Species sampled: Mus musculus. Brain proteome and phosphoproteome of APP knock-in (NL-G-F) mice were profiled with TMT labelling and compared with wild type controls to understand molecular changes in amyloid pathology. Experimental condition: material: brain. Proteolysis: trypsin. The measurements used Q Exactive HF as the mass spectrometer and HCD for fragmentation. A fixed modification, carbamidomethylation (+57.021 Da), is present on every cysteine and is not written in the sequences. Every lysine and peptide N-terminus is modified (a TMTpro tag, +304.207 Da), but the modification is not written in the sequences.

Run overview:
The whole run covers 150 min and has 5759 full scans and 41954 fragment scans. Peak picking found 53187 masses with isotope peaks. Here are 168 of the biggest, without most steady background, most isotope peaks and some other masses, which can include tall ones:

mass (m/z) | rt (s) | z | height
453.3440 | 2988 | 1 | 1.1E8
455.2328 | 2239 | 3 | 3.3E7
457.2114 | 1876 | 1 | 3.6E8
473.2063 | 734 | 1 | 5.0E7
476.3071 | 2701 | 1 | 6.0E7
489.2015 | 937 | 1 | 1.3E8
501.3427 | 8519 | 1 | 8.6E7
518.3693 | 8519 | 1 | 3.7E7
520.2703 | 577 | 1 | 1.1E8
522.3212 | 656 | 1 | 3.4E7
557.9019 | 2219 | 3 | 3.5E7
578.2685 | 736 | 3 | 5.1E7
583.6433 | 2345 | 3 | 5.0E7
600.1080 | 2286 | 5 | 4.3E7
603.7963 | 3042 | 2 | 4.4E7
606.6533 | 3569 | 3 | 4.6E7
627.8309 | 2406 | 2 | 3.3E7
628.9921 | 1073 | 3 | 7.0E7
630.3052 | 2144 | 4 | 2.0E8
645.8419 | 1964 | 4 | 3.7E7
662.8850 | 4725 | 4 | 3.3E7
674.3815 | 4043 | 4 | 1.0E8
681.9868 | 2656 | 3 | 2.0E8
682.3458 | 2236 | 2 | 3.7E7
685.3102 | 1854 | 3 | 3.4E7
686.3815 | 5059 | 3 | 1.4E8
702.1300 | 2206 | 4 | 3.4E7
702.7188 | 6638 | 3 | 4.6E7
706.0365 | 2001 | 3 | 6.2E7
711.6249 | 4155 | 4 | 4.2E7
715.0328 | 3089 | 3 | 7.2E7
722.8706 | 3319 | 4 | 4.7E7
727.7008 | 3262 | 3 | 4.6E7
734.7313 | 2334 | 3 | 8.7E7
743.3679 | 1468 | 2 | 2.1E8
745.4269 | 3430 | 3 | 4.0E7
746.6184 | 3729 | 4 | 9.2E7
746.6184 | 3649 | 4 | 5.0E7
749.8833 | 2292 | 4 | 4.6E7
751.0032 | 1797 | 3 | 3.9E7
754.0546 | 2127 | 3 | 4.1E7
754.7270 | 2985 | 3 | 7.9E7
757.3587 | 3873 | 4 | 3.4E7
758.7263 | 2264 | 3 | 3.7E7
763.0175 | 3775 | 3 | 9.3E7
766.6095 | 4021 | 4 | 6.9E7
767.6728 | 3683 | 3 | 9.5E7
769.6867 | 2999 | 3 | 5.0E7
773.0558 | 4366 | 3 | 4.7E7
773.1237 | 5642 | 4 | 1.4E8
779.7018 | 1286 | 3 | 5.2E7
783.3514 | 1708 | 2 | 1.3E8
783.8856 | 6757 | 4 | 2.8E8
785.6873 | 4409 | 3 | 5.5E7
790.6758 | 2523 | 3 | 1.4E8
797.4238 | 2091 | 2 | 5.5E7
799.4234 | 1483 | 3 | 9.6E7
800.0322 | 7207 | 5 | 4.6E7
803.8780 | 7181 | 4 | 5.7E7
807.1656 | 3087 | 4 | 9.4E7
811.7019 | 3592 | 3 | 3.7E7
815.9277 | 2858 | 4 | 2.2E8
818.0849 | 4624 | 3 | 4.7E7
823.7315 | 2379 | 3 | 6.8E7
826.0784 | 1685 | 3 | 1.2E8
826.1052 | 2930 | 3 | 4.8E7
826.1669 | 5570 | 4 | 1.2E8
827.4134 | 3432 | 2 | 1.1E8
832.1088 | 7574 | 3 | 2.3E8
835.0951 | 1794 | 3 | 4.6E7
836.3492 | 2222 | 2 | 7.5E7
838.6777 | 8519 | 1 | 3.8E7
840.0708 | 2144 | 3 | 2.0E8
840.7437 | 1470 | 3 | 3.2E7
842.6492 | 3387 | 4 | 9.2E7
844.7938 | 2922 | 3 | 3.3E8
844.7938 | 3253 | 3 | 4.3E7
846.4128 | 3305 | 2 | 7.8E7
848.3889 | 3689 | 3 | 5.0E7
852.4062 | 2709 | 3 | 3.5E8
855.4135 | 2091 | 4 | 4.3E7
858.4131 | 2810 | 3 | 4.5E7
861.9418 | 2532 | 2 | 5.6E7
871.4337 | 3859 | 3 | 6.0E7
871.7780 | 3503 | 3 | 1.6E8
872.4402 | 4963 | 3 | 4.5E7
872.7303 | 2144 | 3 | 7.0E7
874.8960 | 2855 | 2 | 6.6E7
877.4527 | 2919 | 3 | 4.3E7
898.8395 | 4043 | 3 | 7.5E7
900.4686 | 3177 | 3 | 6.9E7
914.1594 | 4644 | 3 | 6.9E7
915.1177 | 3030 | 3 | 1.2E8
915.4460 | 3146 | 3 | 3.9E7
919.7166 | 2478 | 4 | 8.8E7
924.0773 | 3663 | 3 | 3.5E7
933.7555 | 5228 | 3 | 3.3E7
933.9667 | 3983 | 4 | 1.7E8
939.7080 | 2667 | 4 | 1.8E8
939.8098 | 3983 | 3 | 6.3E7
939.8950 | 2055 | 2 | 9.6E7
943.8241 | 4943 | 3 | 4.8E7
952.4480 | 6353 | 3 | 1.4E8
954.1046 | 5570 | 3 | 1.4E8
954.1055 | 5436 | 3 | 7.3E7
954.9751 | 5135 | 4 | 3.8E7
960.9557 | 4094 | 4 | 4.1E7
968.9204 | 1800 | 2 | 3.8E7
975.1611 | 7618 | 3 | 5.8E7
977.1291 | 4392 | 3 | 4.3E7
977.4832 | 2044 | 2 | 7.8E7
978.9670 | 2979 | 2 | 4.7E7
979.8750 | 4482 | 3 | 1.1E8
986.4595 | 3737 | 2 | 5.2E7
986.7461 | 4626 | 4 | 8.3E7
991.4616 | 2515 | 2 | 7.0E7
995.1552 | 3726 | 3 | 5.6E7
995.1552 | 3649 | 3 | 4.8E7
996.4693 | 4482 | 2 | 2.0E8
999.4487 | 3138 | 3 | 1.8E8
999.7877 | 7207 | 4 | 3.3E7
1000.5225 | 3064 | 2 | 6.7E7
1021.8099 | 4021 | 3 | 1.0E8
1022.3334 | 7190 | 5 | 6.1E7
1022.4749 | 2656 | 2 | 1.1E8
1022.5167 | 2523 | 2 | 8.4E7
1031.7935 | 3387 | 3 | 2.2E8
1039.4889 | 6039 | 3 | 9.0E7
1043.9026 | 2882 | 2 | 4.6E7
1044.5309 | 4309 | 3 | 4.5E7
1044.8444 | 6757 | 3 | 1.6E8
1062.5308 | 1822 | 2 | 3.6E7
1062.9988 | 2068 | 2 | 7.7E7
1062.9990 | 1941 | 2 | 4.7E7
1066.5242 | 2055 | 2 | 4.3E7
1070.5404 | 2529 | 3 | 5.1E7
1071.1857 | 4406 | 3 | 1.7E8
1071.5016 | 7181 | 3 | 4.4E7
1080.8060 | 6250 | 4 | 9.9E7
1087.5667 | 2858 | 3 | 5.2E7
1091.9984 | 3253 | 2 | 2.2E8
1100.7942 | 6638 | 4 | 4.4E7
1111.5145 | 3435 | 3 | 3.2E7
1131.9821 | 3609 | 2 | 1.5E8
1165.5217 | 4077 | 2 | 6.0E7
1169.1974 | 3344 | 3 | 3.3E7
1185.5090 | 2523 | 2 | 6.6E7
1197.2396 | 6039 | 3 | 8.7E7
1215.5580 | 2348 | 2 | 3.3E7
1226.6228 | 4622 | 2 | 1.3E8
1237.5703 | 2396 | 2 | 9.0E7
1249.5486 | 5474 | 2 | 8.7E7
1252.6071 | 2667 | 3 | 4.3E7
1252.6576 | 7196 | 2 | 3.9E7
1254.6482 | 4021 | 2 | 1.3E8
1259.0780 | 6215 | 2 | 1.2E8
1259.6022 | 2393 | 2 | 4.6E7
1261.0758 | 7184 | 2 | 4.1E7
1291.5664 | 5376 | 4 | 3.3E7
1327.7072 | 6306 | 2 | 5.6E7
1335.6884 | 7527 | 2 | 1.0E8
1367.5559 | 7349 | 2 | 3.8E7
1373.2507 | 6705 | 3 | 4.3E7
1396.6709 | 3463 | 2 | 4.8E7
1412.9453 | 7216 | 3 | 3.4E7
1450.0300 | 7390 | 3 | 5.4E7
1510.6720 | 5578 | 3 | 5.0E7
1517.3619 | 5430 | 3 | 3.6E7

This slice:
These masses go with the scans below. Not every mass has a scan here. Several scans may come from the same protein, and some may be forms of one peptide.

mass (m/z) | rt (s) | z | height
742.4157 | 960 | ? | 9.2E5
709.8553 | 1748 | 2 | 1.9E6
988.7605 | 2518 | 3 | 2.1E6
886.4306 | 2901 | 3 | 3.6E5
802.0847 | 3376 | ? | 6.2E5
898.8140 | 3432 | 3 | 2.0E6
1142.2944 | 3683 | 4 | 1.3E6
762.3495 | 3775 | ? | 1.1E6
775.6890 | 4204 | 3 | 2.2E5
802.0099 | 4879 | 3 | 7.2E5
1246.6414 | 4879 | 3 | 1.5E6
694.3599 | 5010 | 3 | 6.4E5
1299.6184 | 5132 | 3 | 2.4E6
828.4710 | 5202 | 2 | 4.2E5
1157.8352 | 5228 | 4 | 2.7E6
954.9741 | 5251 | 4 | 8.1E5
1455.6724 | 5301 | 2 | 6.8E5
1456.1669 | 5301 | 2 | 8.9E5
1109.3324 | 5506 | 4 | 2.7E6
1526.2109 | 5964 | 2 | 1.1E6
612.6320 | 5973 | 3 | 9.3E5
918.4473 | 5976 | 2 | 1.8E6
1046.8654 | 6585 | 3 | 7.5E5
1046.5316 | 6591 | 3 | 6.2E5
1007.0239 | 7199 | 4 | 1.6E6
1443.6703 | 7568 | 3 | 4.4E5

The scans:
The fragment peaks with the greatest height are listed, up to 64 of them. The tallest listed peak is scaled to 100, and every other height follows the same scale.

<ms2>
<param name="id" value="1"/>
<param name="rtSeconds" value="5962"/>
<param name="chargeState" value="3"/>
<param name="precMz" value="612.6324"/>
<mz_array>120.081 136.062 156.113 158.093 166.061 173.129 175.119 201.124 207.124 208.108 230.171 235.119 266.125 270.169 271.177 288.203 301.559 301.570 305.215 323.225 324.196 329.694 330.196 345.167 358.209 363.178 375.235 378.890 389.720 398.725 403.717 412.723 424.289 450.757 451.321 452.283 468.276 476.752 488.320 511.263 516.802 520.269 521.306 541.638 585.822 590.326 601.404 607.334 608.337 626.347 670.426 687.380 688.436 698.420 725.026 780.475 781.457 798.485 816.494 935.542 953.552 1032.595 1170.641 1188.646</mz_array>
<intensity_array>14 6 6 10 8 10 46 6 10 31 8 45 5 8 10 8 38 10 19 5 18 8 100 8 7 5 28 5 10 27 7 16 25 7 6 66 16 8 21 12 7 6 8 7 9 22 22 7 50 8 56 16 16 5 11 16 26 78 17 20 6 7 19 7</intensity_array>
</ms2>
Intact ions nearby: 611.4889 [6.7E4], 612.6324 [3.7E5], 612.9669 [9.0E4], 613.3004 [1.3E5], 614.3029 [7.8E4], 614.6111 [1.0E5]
Candidate peptides: {"FSS(ph)PHQS(ph)LLSIR": 0.80, "FS(ph)SPHQS(ph)LLSIR": 0.15}
The fragments leave the site open.
From: Sodium channel protein type 2 subunit alpha (Scn2a, B1AWN6)
Peak annotations under the best match: immonium F = 120.081, y1-NH3 = 158.093, int(LS-CO) = 173.129, y1 = 175.119, int(LS) = 201.124, int(PH-CO) = 207.124, int(PH) = 235.119, int(HQ) = 266.125, y2-NH3 = 271.177, y2 = 288.203, tag ion = 305.215, y3-NH3 = 358.209, int(PHQ) = 363.178, y3 = 375.235, a1 = 424.289, b1 = 452.283, y8-H3PO4 2+ = 468.276, y4 = 488.320, y9-H3PO4 2+ = 516.802, b2-H2O = 521.306, y5 = 601.404, b3-H3PO4 = 608.337, y6-H3PO4 = 670.426, y7-H3PO4 = 798.485, y8-H3PO4 = 935.542, y9-H3PO4 = 1032.595

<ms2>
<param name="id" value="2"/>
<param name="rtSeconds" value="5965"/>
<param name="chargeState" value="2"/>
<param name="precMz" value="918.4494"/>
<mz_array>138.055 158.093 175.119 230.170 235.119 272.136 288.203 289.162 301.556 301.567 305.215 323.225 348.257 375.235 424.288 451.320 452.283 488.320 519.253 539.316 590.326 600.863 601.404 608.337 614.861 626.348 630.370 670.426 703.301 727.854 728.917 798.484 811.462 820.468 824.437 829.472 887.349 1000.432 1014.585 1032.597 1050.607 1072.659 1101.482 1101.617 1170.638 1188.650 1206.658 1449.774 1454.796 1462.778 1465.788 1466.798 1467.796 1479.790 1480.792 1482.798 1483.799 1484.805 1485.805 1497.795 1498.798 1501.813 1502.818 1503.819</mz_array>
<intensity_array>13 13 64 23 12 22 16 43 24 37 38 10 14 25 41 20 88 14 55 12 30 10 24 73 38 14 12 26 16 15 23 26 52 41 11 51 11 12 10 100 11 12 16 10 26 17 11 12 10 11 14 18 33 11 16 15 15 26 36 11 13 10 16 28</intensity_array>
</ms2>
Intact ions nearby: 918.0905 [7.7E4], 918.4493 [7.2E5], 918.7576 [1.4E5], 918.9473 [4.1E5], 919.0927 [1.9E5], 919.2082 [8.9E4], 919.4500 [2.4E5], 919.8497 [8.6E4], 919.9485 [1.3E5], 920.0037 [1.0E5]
Candidate peptides: {"FSS(ph)PHQS(ph)LLSIR": 0.90}
From: Sodium channel protein type 2 subunit alpha (Scn2a, B1AWN6)
Peak annotations: y1-NH3 = 158.093, y1 = 175.119, y2 = 288.203, tag ion = 305.215, y3 = 375.235, a1 = 424.288, b1 = 452.283, y4 = 488.320, b2 = 539.316, y5 = 601.404, b3-H3PO4 = 608.337, y6-H3PO4 = 670.426, y7-H3PO4 = 798.484, y9-H3PO4 = 1032.597

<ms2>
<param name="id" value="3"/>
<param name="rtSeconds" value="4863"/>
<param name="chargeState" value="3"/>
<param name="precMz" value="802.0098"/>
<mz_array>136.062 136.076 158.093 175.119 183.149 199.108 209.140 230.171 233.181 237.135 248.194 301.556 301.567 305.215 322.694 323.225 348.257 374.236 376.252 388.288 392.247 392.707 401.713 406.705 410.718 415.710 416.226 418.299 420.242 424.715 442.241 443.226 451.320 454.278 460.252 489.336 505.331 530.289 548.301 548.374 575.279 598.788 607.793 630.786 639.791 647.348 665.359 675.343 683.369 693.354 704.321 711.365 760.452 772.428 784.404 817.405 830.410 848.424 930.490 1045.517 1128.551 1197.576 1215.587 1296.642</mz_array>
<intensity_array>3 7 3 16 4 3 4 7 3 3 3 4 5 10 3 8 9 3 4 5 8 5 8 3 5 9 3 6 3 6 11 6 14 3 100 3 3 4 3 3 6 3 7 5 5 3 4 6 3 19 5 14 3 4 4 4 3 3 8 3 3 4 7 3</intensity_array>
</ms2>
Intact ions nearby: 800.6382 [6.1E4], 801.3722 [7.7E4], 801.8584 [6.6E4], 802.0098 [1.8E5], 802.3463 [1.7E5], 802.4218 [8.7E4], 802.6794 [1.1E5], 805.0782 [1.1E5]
Candidate peptides: {"SSS(ph)YHVS(ph)M(ox)DLLEDPTSR": 0.55, "SS(ph)SYHVS(ph)M(ox)DLLEDPTSR": 0.35, "S(ph)SSYHVS(ph)M(ox)DLLEDPTSR": 0.05}
The fragments leave the site open.
From: Sodium channel protein type 2 subunit alpha (Scn2a, B1AWN6)
Peak annotations under the best match: immonium Y = 136.076, y1-NH3 = 158.093, y1 = 175.119, int(PT) = 199.108, int(HV-CO) = 209.140, int(HV) = 237.135, tag ion = 305.215, b1 = 392.247, b5-H3PO4 2+ = 424.715, y4-H2O = 442.241, y4-NH3 = 443.226, y4 = 460.252, b3-H3PO4 = 548.301, y5 = 575.279, y6 = 704.321, b4-H3PO4 = 711.365, y7 = 817.405, b5-H3PO4 = 848.424, y8 = 930.490, y9 = 1045.517, y10-CH4SO = 1128.551

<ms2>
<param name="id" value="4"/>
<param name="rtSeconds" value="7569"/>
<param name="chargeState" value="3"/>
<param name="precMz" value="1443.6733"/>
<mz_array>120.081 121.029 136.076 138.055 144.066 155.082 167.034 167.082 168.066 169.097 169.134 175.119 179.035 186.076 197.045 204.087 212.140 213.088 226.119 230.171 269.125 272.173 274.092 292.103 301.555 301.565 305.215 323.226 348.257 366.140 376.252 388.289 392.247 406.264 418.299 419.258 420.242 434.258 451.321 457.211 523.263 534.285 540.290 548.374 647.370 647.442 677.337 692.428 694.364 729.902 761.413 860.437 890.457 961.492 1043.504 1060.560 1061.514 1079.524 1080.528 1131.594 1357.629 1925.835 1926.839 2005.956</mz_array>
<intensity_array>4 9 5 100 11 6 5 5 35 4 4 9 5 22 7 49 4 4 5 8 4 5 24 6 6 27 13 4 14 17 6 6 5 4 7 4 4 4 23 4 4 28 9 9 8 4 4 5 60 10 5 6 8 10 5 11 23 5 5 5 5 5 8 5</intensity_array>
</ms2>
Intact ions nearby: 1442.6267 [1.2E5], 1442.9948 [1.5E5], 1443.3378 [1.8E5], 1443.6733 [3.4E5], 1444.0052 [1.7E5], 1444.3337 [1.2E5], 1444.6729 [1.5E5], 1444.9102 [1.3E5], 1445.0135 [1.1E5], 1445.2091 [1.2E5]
Candidate peptides: {"NDINEAVALLTNERPGLDYGGYEPM(ox)DSGGPS(ph)PGPGGGPR as its M+2 isotope": 0.85}
From: Ubiquitin carboxyl-terminal hydrolase 24 (Usp24, B1AY13)
Peak annotations: immonium Y = 136.076, y1 = 175.119, int(GPGG) = 269.125, y2 = 272.173, tag ion = 305.215, b1 = 419.258, y6-NH3 = 523.263, b2 = 534.285, y6 = 540.290, b3 = 647.370, y8-NH3 = 677.337, y8 = 694.364, b4 = 761.413, y10-H3PO4 = 860.437, b5 = 890.457, b6 = 961.492, b7 = 1060.560, y13-H3PO4 = 1061.514, b8 = 1131.594

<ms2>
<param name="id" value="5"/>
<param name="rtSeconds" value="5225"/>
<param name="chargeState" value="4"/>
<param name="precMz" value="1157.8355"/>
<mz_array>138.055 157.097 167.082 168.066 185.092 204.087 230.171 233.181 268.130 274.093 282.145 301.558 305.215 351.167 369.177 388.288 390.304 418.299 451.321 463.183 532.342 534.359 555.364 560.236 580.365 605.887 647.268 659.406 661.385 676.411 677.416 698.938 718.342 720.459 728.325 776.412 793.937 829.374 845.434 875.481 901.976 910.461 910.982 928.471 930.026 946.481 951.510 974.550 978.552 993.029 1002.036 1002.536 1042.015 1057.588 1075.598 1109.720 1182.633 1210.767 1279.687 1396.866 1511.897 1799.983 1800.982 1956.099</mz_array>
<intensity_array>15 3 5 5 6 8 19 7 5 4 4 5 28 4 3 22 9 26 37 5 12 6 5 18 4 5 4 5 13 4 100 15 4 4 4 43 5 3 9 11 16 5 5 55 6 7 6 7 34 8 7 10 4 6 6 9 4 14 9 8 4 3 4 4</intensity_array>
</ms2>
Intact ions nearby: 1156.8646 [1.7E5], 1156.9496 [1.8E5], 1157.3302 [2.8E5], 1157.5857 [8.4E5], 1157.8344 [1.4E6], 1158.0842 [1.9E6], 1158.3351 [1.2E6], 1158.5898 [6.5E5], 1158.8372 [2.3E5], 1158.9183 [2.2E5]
Candidate peptides: {"LNEN(deam)STPEKT(ph)DVT(ph)PSTTSPPSYDSVTKPEK as its M+1 isotope": 0.90}
From: Sodium channel protein type 2 subunit alpha (Scn2a, B1AWN6)
Peak annotations: int(PS-CO) = 157.097, int(PS-H2O) = 167.082, int(PS) = 185.092, int(SPP) = 282.145, tag ion = 305.215, int(SPPS) = 369.177, a1 = 390.304, b1 = 418.299, y1 = 451.321, int(PSYD) = 463.183, b2 = 532.342, int(TK) = 534.359, y4 2+ = 555.364, int(PPSYD) = 560.236, y2 = 580.365, y5 2+ = 605.887, int(PPSYDS) = 647.268, y3-H2O = 659.406, b3 = 661.385, y3 = 677.416, y7 2+ = 698.938, int(SVTK) = 720.459, b4 = 776.412, b5-H2O = 845.434, b11-H3PO4 2+ = 910.982, y11 2+ = 930.026, b6-H2O = 946.481, y12 2+ = 978.552, y4 = 1109.720, y5 = 1210.767, y7 = 1396.866, y8 = 1511.897, y12 = 1956.099

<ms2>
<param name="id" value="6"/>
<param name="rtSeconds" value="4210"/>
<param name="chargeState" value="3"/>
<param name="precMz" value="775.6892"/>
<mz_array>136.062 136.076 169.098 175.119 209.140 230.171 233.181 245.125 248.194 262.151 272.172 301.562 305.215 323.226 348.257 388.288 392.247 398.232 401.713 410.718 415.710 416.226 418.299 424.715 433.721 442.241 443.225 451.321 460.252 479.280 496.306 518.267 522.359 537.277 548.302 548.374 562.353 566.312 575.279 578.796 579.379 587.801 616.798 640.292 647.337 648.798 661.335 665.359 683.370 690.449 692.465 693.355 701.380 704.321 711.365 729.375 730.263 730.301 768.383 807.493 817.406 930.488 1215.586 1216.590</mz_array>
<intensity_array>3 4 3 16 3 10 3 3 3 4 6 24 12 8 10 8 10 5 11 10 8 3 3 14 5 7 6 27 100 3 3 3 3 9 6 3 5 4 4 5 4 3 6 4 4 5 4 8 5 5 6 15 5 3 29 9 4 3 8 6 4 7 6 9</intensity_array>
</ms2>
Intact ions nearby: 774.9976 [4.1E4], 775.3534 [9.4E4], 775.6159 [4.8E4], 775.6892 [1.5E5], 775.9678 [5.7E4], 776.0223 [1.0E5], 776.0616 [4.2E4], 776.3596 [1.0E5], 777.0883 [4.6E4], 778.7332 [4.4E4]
Candidate peptides: {"SSSYHVS(ph)M(ox)DLLEDPTSR as its M+1 isotope": 0.98}
From: Sodium channel protein type 2 subunit alpha (Scn2a, B1AWN6)
Peak annotations: immonium Y = 136.076, y1 = 175.119, y2-NH3 = 245.125, y2 = 262.151, tag ion = 305.215, b1 = 392.247, b5-H2O 2+ = 424.715, b5 2+ = 433.721, y4-H2O = 442.241, y4-NH3 = 443.225, y4 = 460.252, b2 = 479.280, b3-H2O = 548.302, b3 = 566.312, y5 = 575.279, b9-H3PO4 2+ = 648.798, a4 = 701.380, y6 = 704.321, b4-H2O = 711.365, b4 = 729.375, y7 = 817.406, y8 = 930.488

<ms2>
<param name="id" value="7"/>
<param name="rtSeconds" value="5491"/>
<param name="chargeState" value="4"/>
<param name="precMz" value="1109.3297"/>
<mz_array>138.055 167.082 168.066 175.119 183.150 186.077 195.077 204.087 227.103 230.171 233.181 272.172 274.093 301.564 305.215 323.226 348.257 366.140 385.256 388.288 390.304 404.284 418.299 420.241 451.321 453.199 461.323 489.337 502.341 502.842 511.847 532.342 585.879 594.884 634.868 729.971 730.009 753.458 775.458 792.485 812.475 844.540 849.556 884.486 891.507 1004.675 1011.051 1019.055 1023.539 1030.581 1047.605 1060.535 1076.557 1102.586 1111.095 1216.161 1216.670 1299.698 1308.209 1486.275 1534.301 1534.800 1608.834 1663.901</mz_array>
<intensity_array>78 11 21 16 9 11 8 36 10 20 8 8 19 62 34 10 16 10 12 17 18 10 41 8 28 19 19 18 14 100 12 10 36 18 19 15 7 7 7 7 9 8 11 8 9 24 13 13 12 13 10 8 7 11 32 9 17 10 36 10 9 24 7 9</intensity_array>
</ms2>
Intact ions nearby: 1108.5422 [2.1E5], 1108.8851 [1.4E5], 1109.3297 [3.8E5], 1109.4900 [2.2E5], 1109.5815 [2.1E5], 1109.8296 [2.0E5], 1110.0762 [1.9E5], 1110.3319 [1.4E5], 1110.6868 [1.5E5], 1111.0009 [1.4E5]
Candidate peptides: {"IAKT(ph)PS(ph)PPEEPSPLPSPTASPNHTLAPASPAPVRPR as its M+1 isotope": 0.80}
From: Amphiphysin (Amph, Q7TQF7), if the peptide is right
Peak annotations: y1 = 175.119, y2 = 272.172, tag ion = 305.215, a1 = 390.304, b1 = 418.299, int(PPEE) = 453.199, b3 2+ = 461.323, b2 = 489.337, b4-H3PO4 2+ = 502.842, b6-H3PO4 2+ = 634.868, y7-NH3 = 775.458, y7 = 792.485, y17 2+ = 884.486, b4-H3PO4 = 1004.675, y20 2+ = 1019.055, y10-NH3 = 1030.581, y10 = 1047.605, y22-NH3 2+ = 1102.586, y22 2+ = 1111.095, y24 2+ = 1216.161, y24 2+ isotope = 1216.670, y26-NH3 2+ = 1299.698, y26 2+ = 1308.209, y30 2+ = 1534.301, y30 2+ isotope = 1534.800, y16-NH3 = 1663.901

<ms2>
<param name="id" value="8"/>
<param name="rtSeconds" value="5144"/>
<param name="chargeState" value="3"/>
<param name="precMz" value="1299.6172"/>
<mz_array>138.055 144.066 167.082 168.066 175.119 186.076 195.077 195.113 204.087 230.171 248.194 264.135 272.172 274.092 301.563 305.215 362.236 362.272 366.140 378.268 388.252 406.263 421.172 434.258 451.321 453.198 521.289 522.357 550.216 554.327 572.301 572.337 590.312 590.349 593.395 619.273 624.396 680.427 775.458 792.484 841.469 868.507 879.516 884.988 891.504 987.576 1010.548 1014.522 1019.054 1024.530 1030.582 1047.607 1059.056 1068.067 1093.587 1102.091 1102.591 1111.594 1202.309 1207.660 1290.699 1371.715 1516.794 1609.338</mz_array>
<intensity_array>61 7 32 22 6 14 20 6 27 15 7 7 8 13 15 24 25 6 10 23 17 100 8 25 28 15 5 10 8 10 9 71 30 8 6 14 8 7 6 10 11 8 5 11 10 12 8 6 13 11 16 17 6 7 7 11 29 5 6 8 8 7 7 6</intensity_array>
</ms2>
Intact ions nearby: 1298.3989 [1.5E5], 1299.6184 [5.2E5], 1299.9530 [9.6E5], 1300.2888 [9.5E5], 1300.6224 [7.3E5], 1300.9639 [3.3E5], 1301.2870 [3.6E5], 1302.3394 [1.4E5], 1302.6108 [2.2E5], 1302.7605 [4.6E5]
Candidate peptides: {"TPS(ph)PPEEPS(ph)PLPS(ph)PTASPNHTLAPASPAPVRPR": 0.65}
From: Amphiphysin (Amph, Q7TQF7), if the peptide is right
Peak annotations: y1 = 175.119, y2 = 272.172, tag ion = 305.215, a1 = 378.268, b1 = 406.263, int(PPEE) = 453.198, b3-H3PO4 = 572.337, y5 = 624.396, y7-NH3 = 775.458, y7 = 792.484, y8 = 879.516, y20-NH3 2+ = 1010.548, y20 2+ = 1019.054, b7-H3PO4 = 1024.530, y10-NH3 = 1030.582, y10 = 1047.607, y22-H3PO4 2+ = 1102.091, y22-H3PO4 2+ isotope = 1102.591

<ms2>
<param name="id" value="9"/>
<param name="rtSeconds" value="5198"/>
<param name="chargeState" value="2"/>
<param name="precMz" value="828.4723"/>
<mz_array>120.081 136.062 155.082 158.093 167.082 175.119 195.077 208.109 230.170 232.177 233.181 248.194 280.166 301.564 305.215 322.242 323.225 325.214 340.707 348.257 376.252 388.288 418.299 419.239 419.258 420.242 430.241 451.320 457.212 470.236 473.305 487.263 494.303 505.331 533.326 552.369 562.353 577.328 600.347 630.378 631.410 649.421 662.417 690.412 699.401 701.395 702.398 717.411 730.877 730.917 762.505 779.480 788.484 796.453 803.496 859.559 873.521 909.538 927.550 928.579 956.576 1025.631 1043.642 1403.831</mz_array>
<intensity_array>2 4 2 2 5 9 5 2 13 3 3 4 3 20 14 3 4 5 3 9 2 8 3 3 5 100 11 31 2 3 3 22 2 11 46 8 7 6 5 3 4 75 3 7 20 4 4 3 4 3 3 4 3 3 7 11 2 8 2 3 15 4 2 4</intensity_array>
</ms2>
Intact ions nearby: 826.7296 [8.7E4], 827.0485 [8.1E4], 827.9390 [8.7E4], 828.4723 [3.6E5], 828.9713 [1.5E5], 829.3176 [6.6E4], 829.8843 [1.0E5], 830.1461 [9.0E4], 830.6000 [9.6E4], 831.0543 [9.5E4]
Candidate peptides: {"DLPS(ph)PLPTK": 0.99}
From: Cold shock domain-containing protein C2 (Csdc2, Q91YQ3)
Peak annotations: tag ion = 305.215, b1 = 420.242, y1 = 451.320, a2 = 505.331, b2 = 533.326, y2 = 552.369, b3 = 630.378, y3-H2O = 631.410, y3 = 649.421, b4-H3PO4 = 699.401, y4 = 762.505, parent-H3PO4 2+ = 779.480, b5-H3PO4 = 796.453, y5 = 859.559, b6-H3PO4 = 909.538, y6-H3PO4 = 928.579, y7-H3PO4 = 1025.631

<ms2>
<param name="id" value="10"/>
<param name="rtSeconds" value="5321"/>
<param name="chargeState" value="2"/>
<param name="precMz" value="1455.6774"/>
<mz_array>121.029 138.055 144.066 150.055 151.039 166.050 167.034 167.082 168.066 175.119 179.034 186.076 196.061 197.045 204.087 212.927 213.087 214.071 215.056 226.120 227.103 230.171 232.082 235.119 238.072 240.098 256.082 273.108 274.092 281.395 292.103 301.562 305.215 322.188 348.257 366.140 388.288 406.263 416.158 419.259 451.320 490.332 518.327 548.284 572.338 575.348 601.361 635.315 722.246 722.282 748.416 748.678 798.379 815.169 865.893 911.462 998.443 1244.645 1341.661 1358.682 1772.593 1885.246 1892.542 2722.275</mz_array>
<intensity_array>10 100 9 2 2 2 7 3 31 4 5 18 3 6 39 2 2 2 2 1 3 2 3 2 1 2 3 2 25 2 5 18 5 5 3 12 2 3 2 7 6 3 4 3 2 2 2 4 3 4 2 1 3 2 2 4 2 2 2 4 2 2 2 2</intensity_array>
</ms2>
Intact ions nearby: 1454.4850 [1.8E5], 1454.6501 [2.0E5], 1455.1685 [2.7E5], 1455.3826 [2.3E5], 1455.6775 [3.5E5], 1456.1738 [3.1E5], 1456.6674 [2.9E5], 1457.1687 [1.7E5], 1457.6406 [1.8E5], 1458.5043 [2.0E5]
Candidate peptides: {"NVTES(ph)SSFSGGDNPHVLYSPEFR": 0.30, "NVTESS(ph)SFSGGDNPHVLYSPEFR": 0.20, "NVTESSS(ph)FSGGDNPHVLYSPEFR": 0.20, "NVTESSSFS(ph)GGDNPHVLYSPEFR": 0.15}
The fragments leave the site open.
From: Myelin-associated glycoprotein (Mag, P20917)
Peak annotations under the best match: y1 = 175.119, tag ion = 305.215, y2 = 322.188, b1 = 419.259, a2 = 490.332, b2 = 518.327, y4 = 548.284, b3-H2O = 601.361, y5 = 635.315, b4 = 748.416, y6 = 798.379, y7 = 911.462, y10 = 1244.645, y11-NH3 = 1341.661, y11 = 1358.682

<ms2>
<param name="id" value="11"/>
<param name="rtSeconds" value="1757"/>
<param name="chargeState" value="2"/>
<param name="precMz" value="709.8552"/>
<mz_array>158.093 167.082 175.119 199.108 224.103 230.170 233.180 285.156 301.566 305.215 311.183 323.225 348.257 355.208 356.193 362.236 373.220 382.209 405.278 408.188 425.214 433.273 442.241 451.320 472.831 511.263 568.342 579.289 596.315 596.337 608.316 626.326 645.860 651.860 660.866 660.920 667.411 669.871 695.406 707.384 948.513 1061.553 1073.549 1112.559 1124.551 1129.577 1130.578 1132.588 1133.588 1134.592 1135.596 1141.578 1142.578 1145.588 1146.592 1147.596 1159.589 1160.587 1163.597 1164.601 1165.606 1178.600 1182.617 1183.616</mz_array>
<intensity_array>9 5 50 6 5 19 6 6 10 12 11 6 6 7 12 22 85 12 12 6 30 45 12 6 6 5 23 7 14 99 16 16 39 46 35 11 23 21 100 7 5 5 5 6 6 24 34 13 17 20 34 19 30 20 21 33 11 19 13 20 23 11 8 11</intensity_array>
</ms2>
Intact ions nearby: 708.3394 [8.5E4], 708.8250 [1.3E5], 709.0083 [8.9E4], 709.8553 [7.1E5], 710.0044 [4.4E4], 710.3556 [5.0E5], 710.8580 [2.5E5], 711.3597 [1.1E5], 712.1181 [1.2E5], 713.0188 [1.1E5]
Candidate peptides: {"GAYVPSS(ph)PTR": 0.95}
From: WD repeat domain phosphoinositide-interacting protein 2 (Wipi2, Q80W47)
Peak annotations: y1-NH3 = 158.093, y1 = 175.119, int(PT) = 199.108, tag ion = 305.215, y3-H2O = 355.208, y3-NH3 = 356.193, b1 = 362.236, y3 = 373.220, a2 = 405.278, b2 = 433.273, y4-H3PO4 = 442.241, a3 = 568.342, b3 = 596.337, y6-H3PO4 = 626.326, parent-H3PO4 2+ = 660.866, a4 = 667.411, b4 = 695.406, b7-H3PO4 = 948.513

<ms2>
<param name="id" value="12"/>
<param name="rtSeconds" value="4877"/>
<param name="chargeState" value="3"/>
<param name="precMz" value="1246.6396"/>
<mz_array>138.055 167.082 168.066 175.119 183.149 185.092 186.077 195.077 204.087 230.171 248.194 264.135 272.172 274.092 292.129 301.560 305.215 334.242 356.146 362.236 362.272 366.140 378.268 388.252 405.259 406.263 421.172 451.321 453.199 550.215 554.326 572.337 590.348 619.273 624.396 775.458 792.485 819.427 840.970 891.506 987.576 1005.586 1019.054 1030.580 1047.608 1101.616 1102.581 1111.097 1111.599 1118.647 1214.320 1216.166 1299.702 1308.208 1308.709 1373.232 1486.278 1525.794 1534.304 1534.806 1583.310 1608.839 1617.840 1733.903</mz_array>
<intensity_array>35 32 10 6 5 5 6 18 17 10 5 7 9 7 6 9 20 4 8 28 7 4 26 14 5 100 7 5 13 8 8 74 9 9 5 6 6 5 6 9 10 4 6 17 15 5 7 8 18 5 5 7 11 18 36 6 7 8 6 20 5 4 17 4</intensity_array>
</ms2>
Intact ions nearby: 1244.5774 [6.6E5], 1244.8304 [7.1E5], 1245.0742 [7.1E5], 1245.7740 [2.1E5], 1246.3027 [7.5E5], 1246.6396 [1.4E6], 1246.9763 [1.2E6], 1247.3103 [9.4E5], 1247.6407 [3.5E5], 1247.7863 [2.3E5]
Candidate peptides: {"TPS(ph)PPEEPSPLPSPTASPNHTLAPASPAPVRPR as its M+1 isotope": 0.85}
From: Amphiphysin (Amph, Q7TQF7)
Peak annotations: int(PS-H2O) = 167.082, y1 = 175.119, int(PS) = 185.092, y2 = 272.172, tag ion = 305.215, int(PEE) = 356.146, a1 = 378.268, b1 = 406.263, int(PPEE) = 453.199, b3-H3PO4 = 572.337, y5 = 624.396, y7-NH3 = 775.458, y7 = 792.485, y16 2+ = 840.970, y20 2+ = 1019.054, y10-NH3 = 1030.580, y10 = 1047.608, y11-NH3 = 1101.616, y22-NH3 2+ = 1102.581, y22 2+ = 1111.097, y22 2+ isotope = 1111.599, y11 = 1118.647, y24 2+ = 1216.166, y26-NH3 2+ = 1299.702, y26 2+ = 1308.208, y26 2+ isotope = 1308.709, y30-NH3 2+ = 1525.794, y30 2+ = 1534.304, y30 2+ isotope = 1534.806

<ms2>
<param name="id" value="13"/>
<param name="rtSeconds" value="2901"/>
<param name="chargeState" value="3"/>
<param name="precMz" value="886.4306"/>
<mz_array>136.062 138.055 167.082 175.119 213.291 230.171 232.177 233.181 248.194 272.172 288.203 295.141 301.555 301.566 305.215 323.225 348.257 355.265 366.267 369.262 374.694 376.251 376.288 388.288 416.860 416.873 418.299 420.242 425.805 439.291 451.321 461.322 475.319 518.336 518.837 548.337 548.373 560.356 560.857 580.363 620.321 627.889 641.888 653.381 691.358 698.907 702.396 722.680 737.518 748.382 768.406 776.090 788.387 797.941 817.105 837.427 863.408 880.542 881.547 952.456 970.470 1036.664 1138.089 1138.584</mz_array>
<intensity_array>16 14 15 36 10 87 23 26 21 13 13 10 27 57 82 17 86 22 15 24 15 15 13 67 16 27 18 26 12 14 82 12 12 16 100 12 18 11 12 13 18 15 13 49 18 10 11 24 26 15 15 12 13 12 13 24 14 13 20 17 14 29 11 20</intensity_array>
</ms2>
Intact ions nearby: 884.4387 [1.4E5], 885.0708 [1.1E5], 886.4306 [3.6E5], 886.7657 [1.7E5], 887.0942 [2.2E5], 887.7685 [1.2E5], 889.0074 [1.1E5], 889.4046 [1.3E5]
Candidate peptides: {"KLADM(ox)YGGM(ox)DS(ph)DKDS": 0.98}
From: Cadherin-6 (Cdh6, P97326)
Peak annotations: tag ion = 305.215, b1 2+ = 369.262, b2 2+ = 425.805, b3 2+ = 461.322, b4 2+ = 518.837, y3 = 653.381, b7 2+ = 702.396, b1 = 737.518, y4 = 768.406, y5-H3PO4 = 837.427, y6-H3PO4 = 952.456, b4 = 1036.664

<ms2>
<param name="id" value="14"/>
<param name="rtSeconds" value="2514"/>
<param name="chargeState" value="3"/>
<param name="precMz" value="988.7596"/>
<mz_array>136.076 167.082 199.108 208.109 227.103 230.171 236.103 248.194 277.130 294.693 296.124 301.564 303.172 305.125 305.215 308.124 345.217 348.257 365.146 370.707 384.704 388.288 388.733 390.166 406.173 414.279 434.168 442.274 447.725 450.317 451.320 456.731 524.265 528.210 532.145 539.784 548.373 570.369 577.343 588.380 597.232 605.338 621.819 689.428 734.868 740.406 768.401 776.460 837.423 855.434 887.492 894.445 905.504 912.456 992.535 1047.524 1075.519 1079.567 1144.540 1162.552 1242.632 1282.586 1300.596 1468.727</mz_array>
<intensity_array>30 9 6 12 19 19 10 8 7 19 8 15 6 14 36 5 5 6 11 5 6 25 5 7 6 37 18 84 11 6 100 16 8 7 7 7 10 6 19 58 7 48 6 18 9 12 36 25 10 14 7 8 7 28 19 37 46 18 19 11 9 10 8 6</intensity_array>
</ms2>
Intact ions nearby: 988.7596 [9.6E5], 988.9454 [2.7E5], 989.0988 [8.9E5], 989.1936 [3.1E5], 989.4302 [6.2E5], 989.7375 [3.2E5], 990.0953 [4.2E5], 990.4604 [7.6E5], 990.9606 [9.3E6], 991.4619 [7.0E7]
Candidate peptides: {"HYYSGYSS(ph)S(ph)PEYSSESTHK": 0.95}
From: Protein phosphatase 1 regulatory subunit 29 (Elfn2, Q68FM6)
Peak annotations: immonium Y = 136.076, int(PE-CO) = 199.108, int(PE) = 227.103, y2 2+ = 294.693, b2 2+ = 303.172, tag ion = 305.215, int(YSG) = 308.124, y3 2+ = 345.217, b3 2+ = 384.704, y4 2+ = 388.733, int(PEY) = 390.166, a1 = 414.279, b1 = 442.274, b5-H2O 2+ = 447.725, y1 = 451.320, b5 2+ = 456.731, y2-H2O = 570.369, a2 = 577.343, y2 = 588.380, b2 = 605.338, y8 2+ = 621.819, y3 = 689.428, y10 2+ = 734.868, a3 = 740.406, b3 = 768.401, y4 = 776.460, b4-H2O = 837.423, b4 = 855.434, y5-H2O = 887.492, b5-H2O = 894.445, y5 = 905.504, b5 = 912.456, y6 = 992.535, a6 = 1047.524, b6 = 1075.519, y7 = 1079.567, b7-H2O = 1144.540, b7 = 1162.552, y8 = 1242.632, y10 = 1468.727

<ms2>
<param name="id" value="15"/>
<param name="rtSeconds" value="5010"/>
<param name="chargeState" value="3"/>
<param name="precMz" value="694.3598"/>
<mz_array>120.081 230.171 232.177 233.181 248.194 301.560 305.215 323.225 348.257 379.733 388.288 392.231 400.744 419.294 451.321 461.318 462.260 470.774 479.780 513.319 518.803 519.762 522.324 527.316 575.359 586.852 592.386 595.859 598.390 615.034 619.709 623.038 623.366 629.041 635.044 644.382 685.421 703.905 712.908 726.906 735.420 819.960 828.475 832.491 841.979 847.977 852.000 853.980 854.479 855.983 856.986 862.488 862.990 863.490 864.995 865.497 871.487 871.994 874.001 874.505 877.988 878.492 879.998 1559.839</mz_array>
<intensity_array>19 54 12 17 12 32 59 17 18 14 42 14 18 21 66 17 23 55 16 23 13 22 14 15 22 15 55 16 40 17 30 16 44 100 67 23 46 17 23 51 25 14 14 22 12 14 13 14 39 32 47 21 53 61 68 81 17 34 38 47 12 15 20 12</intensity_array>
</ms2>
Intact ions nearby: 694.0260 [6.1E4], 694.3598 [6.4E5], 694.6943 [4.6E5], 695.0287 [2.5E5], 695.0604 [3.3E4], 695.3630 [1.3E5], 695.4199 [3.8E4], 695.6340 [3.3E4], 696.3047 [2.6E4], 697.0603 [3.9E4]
Candidate peptides: {"RNS(ph)RAS(ph)LFSFK": 0.99}
From: Sodium channel protein type 2 subunit alpha (Scn2a, B1AWN6)
Peak annotations: immonium F = 120.081, tag ion = 305.215, b4-H3PO4 2+ = 400.744, y1 = 451.321, b1 = 461.318, b6-H3PO4 2+ = 519.762, b2 = 575.359, y2 = 598.390, b3-H3PO4 = 644.382, y3 = 685.421, y4 = 832.491

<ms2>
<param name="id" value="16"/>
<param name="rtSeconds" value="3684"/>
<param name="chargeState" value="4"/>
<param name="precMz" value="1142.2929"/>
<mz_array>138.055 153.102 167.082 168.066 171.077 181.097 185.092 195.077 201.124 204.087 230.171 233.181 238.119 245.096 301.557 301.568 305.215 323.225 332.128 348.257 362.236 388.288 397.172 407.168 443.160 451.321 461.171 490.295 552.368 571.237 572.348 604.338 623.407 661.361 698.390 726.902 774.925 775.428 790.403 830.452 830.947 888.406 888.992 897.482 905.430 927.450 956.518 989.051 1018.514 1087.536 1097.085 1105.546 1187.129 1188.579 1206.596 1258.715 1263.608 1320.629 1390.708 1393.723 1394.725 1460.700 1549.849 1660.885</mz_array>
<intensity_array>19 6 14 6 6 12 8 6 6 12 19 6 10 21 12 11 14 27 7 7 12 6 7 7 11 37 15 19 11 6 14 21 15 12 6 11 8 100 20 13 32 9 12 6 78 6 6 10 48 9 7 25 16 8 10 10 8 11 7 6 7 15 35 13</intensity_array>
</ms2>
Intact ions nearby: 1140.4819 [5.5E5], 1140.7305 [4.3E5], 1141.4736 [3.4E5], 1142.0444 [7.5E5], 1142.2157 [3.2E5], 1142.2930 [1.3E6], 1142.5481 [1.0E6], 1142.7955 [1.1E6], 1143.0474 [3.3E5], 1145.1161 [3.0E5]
Candidate peptides: no peptide assigned

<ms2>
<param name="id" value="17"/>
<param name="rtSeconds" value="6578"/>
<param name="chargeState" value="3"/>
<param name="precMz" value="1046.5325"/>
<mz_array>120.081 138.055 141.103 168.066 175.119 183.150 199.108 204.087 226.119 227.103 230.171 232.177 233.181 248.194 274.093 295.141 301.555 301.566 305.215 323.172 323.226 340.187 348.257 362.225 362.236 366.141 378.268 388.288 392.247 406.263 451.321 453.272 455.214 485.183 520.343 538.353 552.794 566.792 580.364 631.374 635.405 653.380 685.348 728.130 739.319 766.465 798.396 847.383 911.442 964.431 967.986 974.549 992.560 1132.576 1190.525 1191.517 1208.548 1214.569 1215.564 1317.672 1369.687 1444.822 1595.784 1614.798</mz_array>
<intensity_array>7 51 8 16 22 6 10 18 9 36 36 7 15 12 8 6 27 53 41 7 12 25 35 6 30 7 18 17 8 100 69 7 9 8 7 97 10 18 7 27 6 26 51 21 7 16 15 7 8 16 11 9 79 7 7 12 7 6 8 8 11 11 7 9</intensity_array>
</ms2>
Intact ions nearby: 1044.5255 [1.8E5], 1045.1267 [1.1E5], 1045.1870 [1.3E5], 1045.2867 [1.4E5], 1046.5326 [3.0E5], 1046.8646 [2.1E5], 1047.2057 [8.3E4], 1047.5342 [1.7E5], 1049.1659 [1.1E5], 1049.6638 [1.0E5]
Candidate peptides: {"TPQ(deam)PCS(ph)RPASPEPELLPELDSK": 0.90}
From: Kinesin-like protein KIF1A (Kif1a, P33173)
Peak annotations: int(PQ(deam)-CO) = 199.108, int(PQ(deam)) = 227.103, tag ion = 305.215, int(PEL) = 340.187, a1 = 378.268, b1 = 406.263, y1 = 451.321, int(PELL) = 453.272, int(PELD) = 455.214, y2-H2O = 520.343, y2 = 538.353, y3 = 653.380, b10-H3PO4 2+ = 685.348, y4 = 766.465, b12-H3PO4 2+ = 798.396, b12 2+ = 847.383, b14-H3PO4 2+ = 911.442, b15-H3PO4 2+ = 967.986, y6-H2O = 974.549, y6 = 992.560, y21-H3PO4 2+ = 1317.672, b10-H3PO4 = 1369.687, y10 = 1444.822, b12-H3PO4 = 1595.784

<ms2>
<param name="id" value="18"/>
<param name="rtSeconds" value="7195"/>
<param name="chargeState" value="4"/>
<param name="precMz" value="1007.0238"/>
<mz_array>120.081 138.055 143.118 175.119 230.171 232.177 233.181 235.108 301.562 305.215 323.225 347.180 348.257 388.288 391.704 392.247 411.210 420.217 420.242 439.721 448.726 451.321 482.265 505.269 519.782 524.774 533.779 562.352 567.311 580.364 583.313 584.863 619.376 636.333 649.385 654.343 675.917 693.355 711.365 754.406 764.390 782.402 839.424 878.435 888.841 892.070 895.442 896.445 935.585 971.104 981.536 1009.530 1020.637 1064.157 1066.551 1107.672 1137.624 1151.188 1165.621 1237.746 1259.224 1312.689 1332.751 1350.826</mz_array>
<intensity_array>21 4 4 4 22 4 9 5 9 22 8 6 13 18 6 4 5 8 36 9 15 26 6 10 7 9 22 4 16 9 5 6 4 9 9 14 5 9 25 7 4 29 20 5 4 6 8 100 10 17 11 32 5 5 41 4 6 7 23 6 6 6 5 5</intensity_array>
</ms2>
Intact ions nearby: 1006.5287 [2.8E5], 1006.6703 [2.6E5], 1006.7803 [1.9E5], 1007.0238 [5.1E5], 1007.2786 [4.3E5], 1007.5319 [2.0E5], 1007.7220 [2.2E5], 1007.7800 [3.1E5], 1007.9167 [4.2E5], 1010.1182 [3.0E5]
Candidate peptides: {"DFSGAGGIGVFSESSSVASKLS(ph)SKS(ph)EK": 0.30, "DFSGAGGIGVFSESSSVAS(ph)KLSSKS(ph)EK": 0.15, "DFSGAGGIGVFSESSS(ph)VASKLSSKS(ph)EK": 0.10, "DFSGAGGIGVFSES(ph)SSVASKLSSKS(ph)EK": 0.10}
The fragments leave the site open.
From: Sodium channel protein type 2 subunit alpha (Scn2a, B1AWN6), if the peptide is right
Peak annotations under the best match: immonium F = 120.081, int(FS) = 235.108, tag ion = 305.215, a1 = 392.247, b1 = 420.242, y1 = 451.321, y2-H2O = 562.352, b2 = 567.311, y2 = 580.364, y5-H3PO4 2+ = 584.863, b3-H2O = 636.333, y3-H3PO4 = 649.385, b3 = 654.343, b4-H2O = 693.355, b4 = 711.365, a5 = 754.406, b5-H2O = 764.390, b5 = 782.402, b6 = 839.424, b7-H2O = 878.435, b7 = 896.445, y8-NH3 2+ = 981.536, b8 = 1009.530, b9 = 1066.551, a10 = 1137.624, b10 = 1165.621, b11 = 1312.689

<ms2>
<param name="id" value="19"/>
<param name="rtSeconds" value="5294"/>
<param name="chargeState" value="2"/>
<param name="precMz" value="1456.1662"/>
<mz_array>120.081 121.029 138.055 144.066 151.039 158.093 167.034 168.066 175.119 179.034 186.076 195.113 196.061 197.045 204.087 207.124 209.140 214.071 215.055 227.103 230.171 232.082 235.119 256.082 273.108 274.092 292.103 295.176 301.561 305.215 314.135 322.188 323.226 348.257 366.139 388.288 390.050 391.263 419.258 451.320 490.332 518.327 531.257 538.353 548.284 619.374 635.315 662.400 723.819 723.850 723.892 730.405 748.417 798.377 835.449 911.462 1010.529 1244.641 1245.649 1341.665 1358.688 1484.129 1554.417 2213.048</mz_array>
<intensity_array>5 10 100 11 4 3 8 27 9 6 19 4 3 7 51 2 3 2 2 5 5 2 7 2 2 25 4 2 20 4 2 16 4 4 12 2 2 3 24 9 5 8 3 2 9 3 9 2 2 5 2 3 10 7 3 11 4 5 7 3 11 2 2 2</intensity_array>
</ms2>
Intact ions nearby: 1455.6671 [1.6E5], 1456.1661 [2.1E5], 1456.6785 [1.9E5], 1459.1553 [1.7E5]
Candidate peptides: {"NVTESS(ph)SFSGGDNPHVLYSPEFR as its M+1 isotope": 0.45, "NVTESSS(ph)FSGGDNPHVLYSPEFR as its M+1 isotope": 0.35, "NVTESSSFS(ph)GGDNPHVLYSPEFR as its M+1 isotope": 0.20}
The fragments leave the site open.
From: Myelin-associated glycoprotein (Mag, P20917)
Peak annotations under the best match: immonium F = 120.081, y1-NH3 = 158.093, y1 = 175.119, tag ion = 305.215, int(SPE) = 314.135, y2 = 322.188, a1 = 391.263, b1 = 419.258, a2 = 490.332, b2 = 518.327, y4-NH3 = 531.257, y4 = 548.284, b3 = 619.374, y5 = 635.315, b4-H2O = 730.405, b4 = 748.417, y6 = 798.377, b5 = 835.449, y7 = 911.462, y8 = 1010.529, y10 = 1244.641, y10 isotope = 1245.649, y11-NH3 = 1341.665, y11 = 1358.688

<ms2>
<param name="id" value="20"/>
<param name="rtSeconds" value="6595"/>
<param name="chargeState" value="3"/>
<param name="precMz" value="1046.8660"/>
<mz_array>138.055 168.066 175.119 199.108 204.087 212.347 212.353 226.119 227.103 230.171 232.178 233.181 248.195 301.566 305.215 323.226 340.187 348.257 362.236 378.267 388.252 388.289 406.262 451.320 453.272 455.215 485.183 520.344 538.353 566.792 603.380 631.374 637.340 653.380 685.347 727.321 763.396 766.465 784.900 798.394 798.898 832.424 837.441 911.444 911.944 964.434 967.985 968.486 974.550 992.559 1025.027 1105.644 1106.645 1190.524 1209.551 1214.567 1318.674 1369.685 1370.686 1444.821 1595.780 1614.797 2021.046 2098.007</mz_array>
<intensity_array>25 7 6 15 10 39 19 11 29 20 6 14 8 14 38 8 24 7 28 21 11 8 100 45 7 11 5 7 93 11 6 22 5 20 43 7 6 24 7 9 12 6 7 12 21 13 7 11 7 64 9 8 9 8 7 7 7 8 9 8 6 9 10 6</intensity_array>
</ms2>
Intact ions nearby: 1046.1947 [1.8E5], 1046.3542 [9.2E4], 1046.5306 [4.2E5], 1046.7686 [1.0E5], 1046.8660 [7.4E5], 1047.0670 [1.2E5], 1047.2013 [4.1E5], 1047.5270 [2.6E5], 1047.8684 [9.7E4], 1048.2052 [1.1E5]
Candidate peptides: {"TPQ(deam)PCS(ph)RPASPEPELLPELDSK as its M+1 isotope": 0.90}
From: Kinesin-like protein KIF1A (Kif1a, P33173)
Peak annotations: int(PQ(deam)-CO) = 199.108, int(PQ(deam)) = 227.103, tag ion = 305.215, int(PEL) = 340.187, a1 = 378.267, b1 = 406.262, y1 = 451.320, int(PELL) = 453.272, int(PELD) = 455.215, y2-H2O = 520.344, y2 = 538.353, y3 = 653.380, b10-H3PO4 2+ = 685.347, y4 = 766.465, b12-H3PO4 2+ = 798.394, b12-H3PO4 2+ isotope = 798.898, b14-H3PO4 2+ = 911.444, b14-H3PO4 2+ isotope = 911.944, b15-H3PO4 2+ = 967.985, b15-H3PO4 2+ isotope = 968.486, y6-H2O = 974.550, y6 = 992.559, y7 = 1105.644, y7 isotope = 1106.645, b10-H3PO4 = 1369.685, b10-H3PO4 isotope = 1370.686, y10 = 1444.821, b12-H3PO4 = 1595.780

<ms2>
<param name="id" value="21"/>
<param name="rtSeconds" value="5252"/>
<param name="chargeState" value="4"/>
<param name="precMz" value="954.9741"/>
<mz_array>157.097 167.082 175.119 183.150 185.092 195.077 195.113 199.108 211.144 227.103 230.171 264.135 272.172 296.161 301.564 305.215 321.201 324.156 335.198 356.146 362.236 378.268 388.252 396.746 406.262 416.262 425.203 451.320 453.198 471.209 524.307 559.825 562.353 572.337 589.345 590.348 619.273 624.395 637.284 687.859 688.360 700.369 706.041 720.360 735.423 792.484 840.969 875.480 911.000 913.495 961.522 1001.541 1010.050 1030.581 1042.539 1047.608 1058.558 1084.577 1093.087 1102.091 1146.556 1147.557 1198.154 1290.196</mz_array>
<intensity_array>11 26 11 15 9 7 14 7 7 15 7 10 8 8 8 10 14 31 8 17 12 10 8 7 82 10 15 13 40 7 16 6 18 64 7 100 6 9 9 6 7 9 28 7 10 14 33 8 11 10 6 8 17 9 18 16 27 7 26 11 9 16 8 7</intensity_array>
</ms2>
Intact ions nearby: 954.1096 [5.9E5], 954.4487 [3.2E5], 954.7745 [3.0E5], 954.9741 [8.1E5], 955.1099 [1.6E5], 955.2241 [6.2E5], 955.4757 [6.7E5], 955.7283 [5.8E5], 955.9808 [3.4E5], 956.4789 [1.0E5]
Candidate peptides: {"TPSPPEEPS(ph)PLPSPTAS(ph)PNHTLAPASPAPVRPR": 0.75, "TPSPPEEPSPLPS(ph)PTAS(ph)PNHTLAPASPAPVRPR": 0.20}
The fragments leave the site open.
From: Amphiphysin (Amph, Q7TQF7)
Peak annotations under the best match: int(PS-CO) = 157.097, int(PS-H2O) = 167.082, y1 = 175.119, int(PL-CO) = 183.150, int(PS) = 185.092, int(PP) = 195.113, int(PT) = 199.108, int(PL) = 211.144, int(PE) = 227.103, y2 = 272.172, tag ion = 305.215, int(PPE) = 324.156, int(PEE) = 356.146, a1 = 378.268, y7 2+ = 396.746, b1 = 406.262, int(PPEE) = 453.198, y10 2+ = 524.307, y11 2+ = 559.825, a3 = 562.353, b3-H2O = 572.337, b3 = 590.348, y5 = 624.395, int(PSPPEE) = 637.284, y14 2+ = 735.423, y7 = 792.484, y16 2+ = 840.969, y17-H3PO4 2+ = 875.480, y18-H3PO4 2+ = 911.000, b6 = 913.495, y19-H3PO4 2+ = 961.522, y20-H3PO4 2+ = 1010.050, y10-NH3 = 1030.581, b7 = 1042.539, y10 = 1047.608, y22-H3PO4 2+ = 1102.091

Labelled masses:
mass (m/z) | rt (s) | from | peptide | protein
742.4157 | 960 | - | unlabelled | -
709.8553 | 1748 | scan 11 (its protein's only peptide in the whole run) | GAYVPSS(ph)PTR | Wipi2 (rests on one peptide)
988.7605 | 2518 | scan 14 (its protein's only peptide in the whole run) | HYYSGYSS(ph)S(ph)PEYSSESTHK | Elfn2 (rests on one peptide)
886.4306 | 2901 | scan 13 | KLADM(ox)YGGM(ox)DS(ph)DKDS | Cdh6
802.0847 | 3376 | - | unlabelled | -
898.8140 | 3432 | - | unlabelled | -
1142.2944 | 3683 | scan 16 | unlabelled | -
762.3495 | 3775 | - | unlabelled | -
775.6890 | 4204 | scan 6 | SSSYHVS(ph)M(ox)DLLEDPTSR as its M+1 isotope | Scn2a
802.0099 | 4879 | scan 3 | SSS(ph)YHVS(ph)M(ox)DLLEDPTSR (site uncertain) | Scn2a
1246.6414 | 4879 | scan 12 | TPS(ph)PPEEPSPLPSPTASPNHTLAPASPAPVRPR as its M+1 isotope | Amph
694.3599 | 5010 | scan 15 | RNS(ph)RAS(ph)LFSFK | Scn2a
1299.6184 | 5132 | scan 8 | TPS(ph)PPEEPS(ph)PLPS(ph)PTASPNHTLAPASPAPVRPR (uncertain) | Amph, if the peptide is right
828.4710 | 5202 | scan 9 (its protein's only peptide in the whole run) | DLPS(ph)PLPTK | Csdc2 (rests on one peptide)
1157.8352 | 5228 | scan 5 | LNEN(deam)STPEKT(ph)DVT(ph)PSTTSPPSYDSVTKPEK as its M+1 isotope | Scn2a
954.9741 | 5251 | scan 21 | TPSPPEEPS(ph)PLPSPTAS(ph)PNHTLAPASPAPVRPR (site uncertain) | Amph
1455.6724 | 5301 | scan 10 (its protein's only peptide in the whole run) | NVTES(ph)SSFSGGDNPHVLYSPEFR (site uncertain) | Mag (rests on one peptide)
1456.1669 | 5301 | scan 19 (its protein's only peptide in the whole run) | NVTESS(ph)SFSGGDNPHVLYSPEFR as its M+1 isotope (site uncertain) | Mag (rests on one peptide)
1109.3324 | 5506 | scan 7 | IAKT(ph)PS(ph)PPEEPSPLPSPTASPNHTLAPASPAPVRPR as its M+1 isotope (uncertain) | Amph, if the peptide is right
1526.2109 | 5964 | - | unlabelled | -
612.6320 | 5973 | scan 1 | FSS(ph)PHQS(ph)LLSIR (site uncertain) | Scn2a
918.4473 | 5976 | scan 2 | FSS(ph)PHQS(ph)LLSIR | Scn2a
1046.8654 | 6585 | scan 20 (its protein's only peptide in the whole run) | TPQ(deam)PCS(ph)RPASPEPELLPELDSK as its M+1 isotope | Kif1a (rests on one peptide)
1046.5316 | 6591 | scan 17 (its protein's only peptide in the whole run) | TPQ(deam)PCS(ph)RPASPEPELLPELDSK | Kif1a (rests on one peptide)
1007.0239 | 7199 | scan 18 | DFSGAGGIGVFSESSSVASKLS(ph)SKS(ph)EK (only a guess) | Scn2a, if the peptide is right
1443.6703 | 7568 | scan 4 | NDINEAVALLTNERPGLDYGGYEPM(ox)DSGGPS(ph)PGPGGGPR as its M+2 isotope | Usp24

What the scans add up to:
- Scans 1, 2, 3, 5, 6 and 15: 4 peptides of Sodium channel protein type 2 subunit alpha (Scn2a, B1AWN6). These scans cover residues 552-563, 571-581, 686-702 and 1955-1984 of its 2006 residues. Scan 18 may belong here too.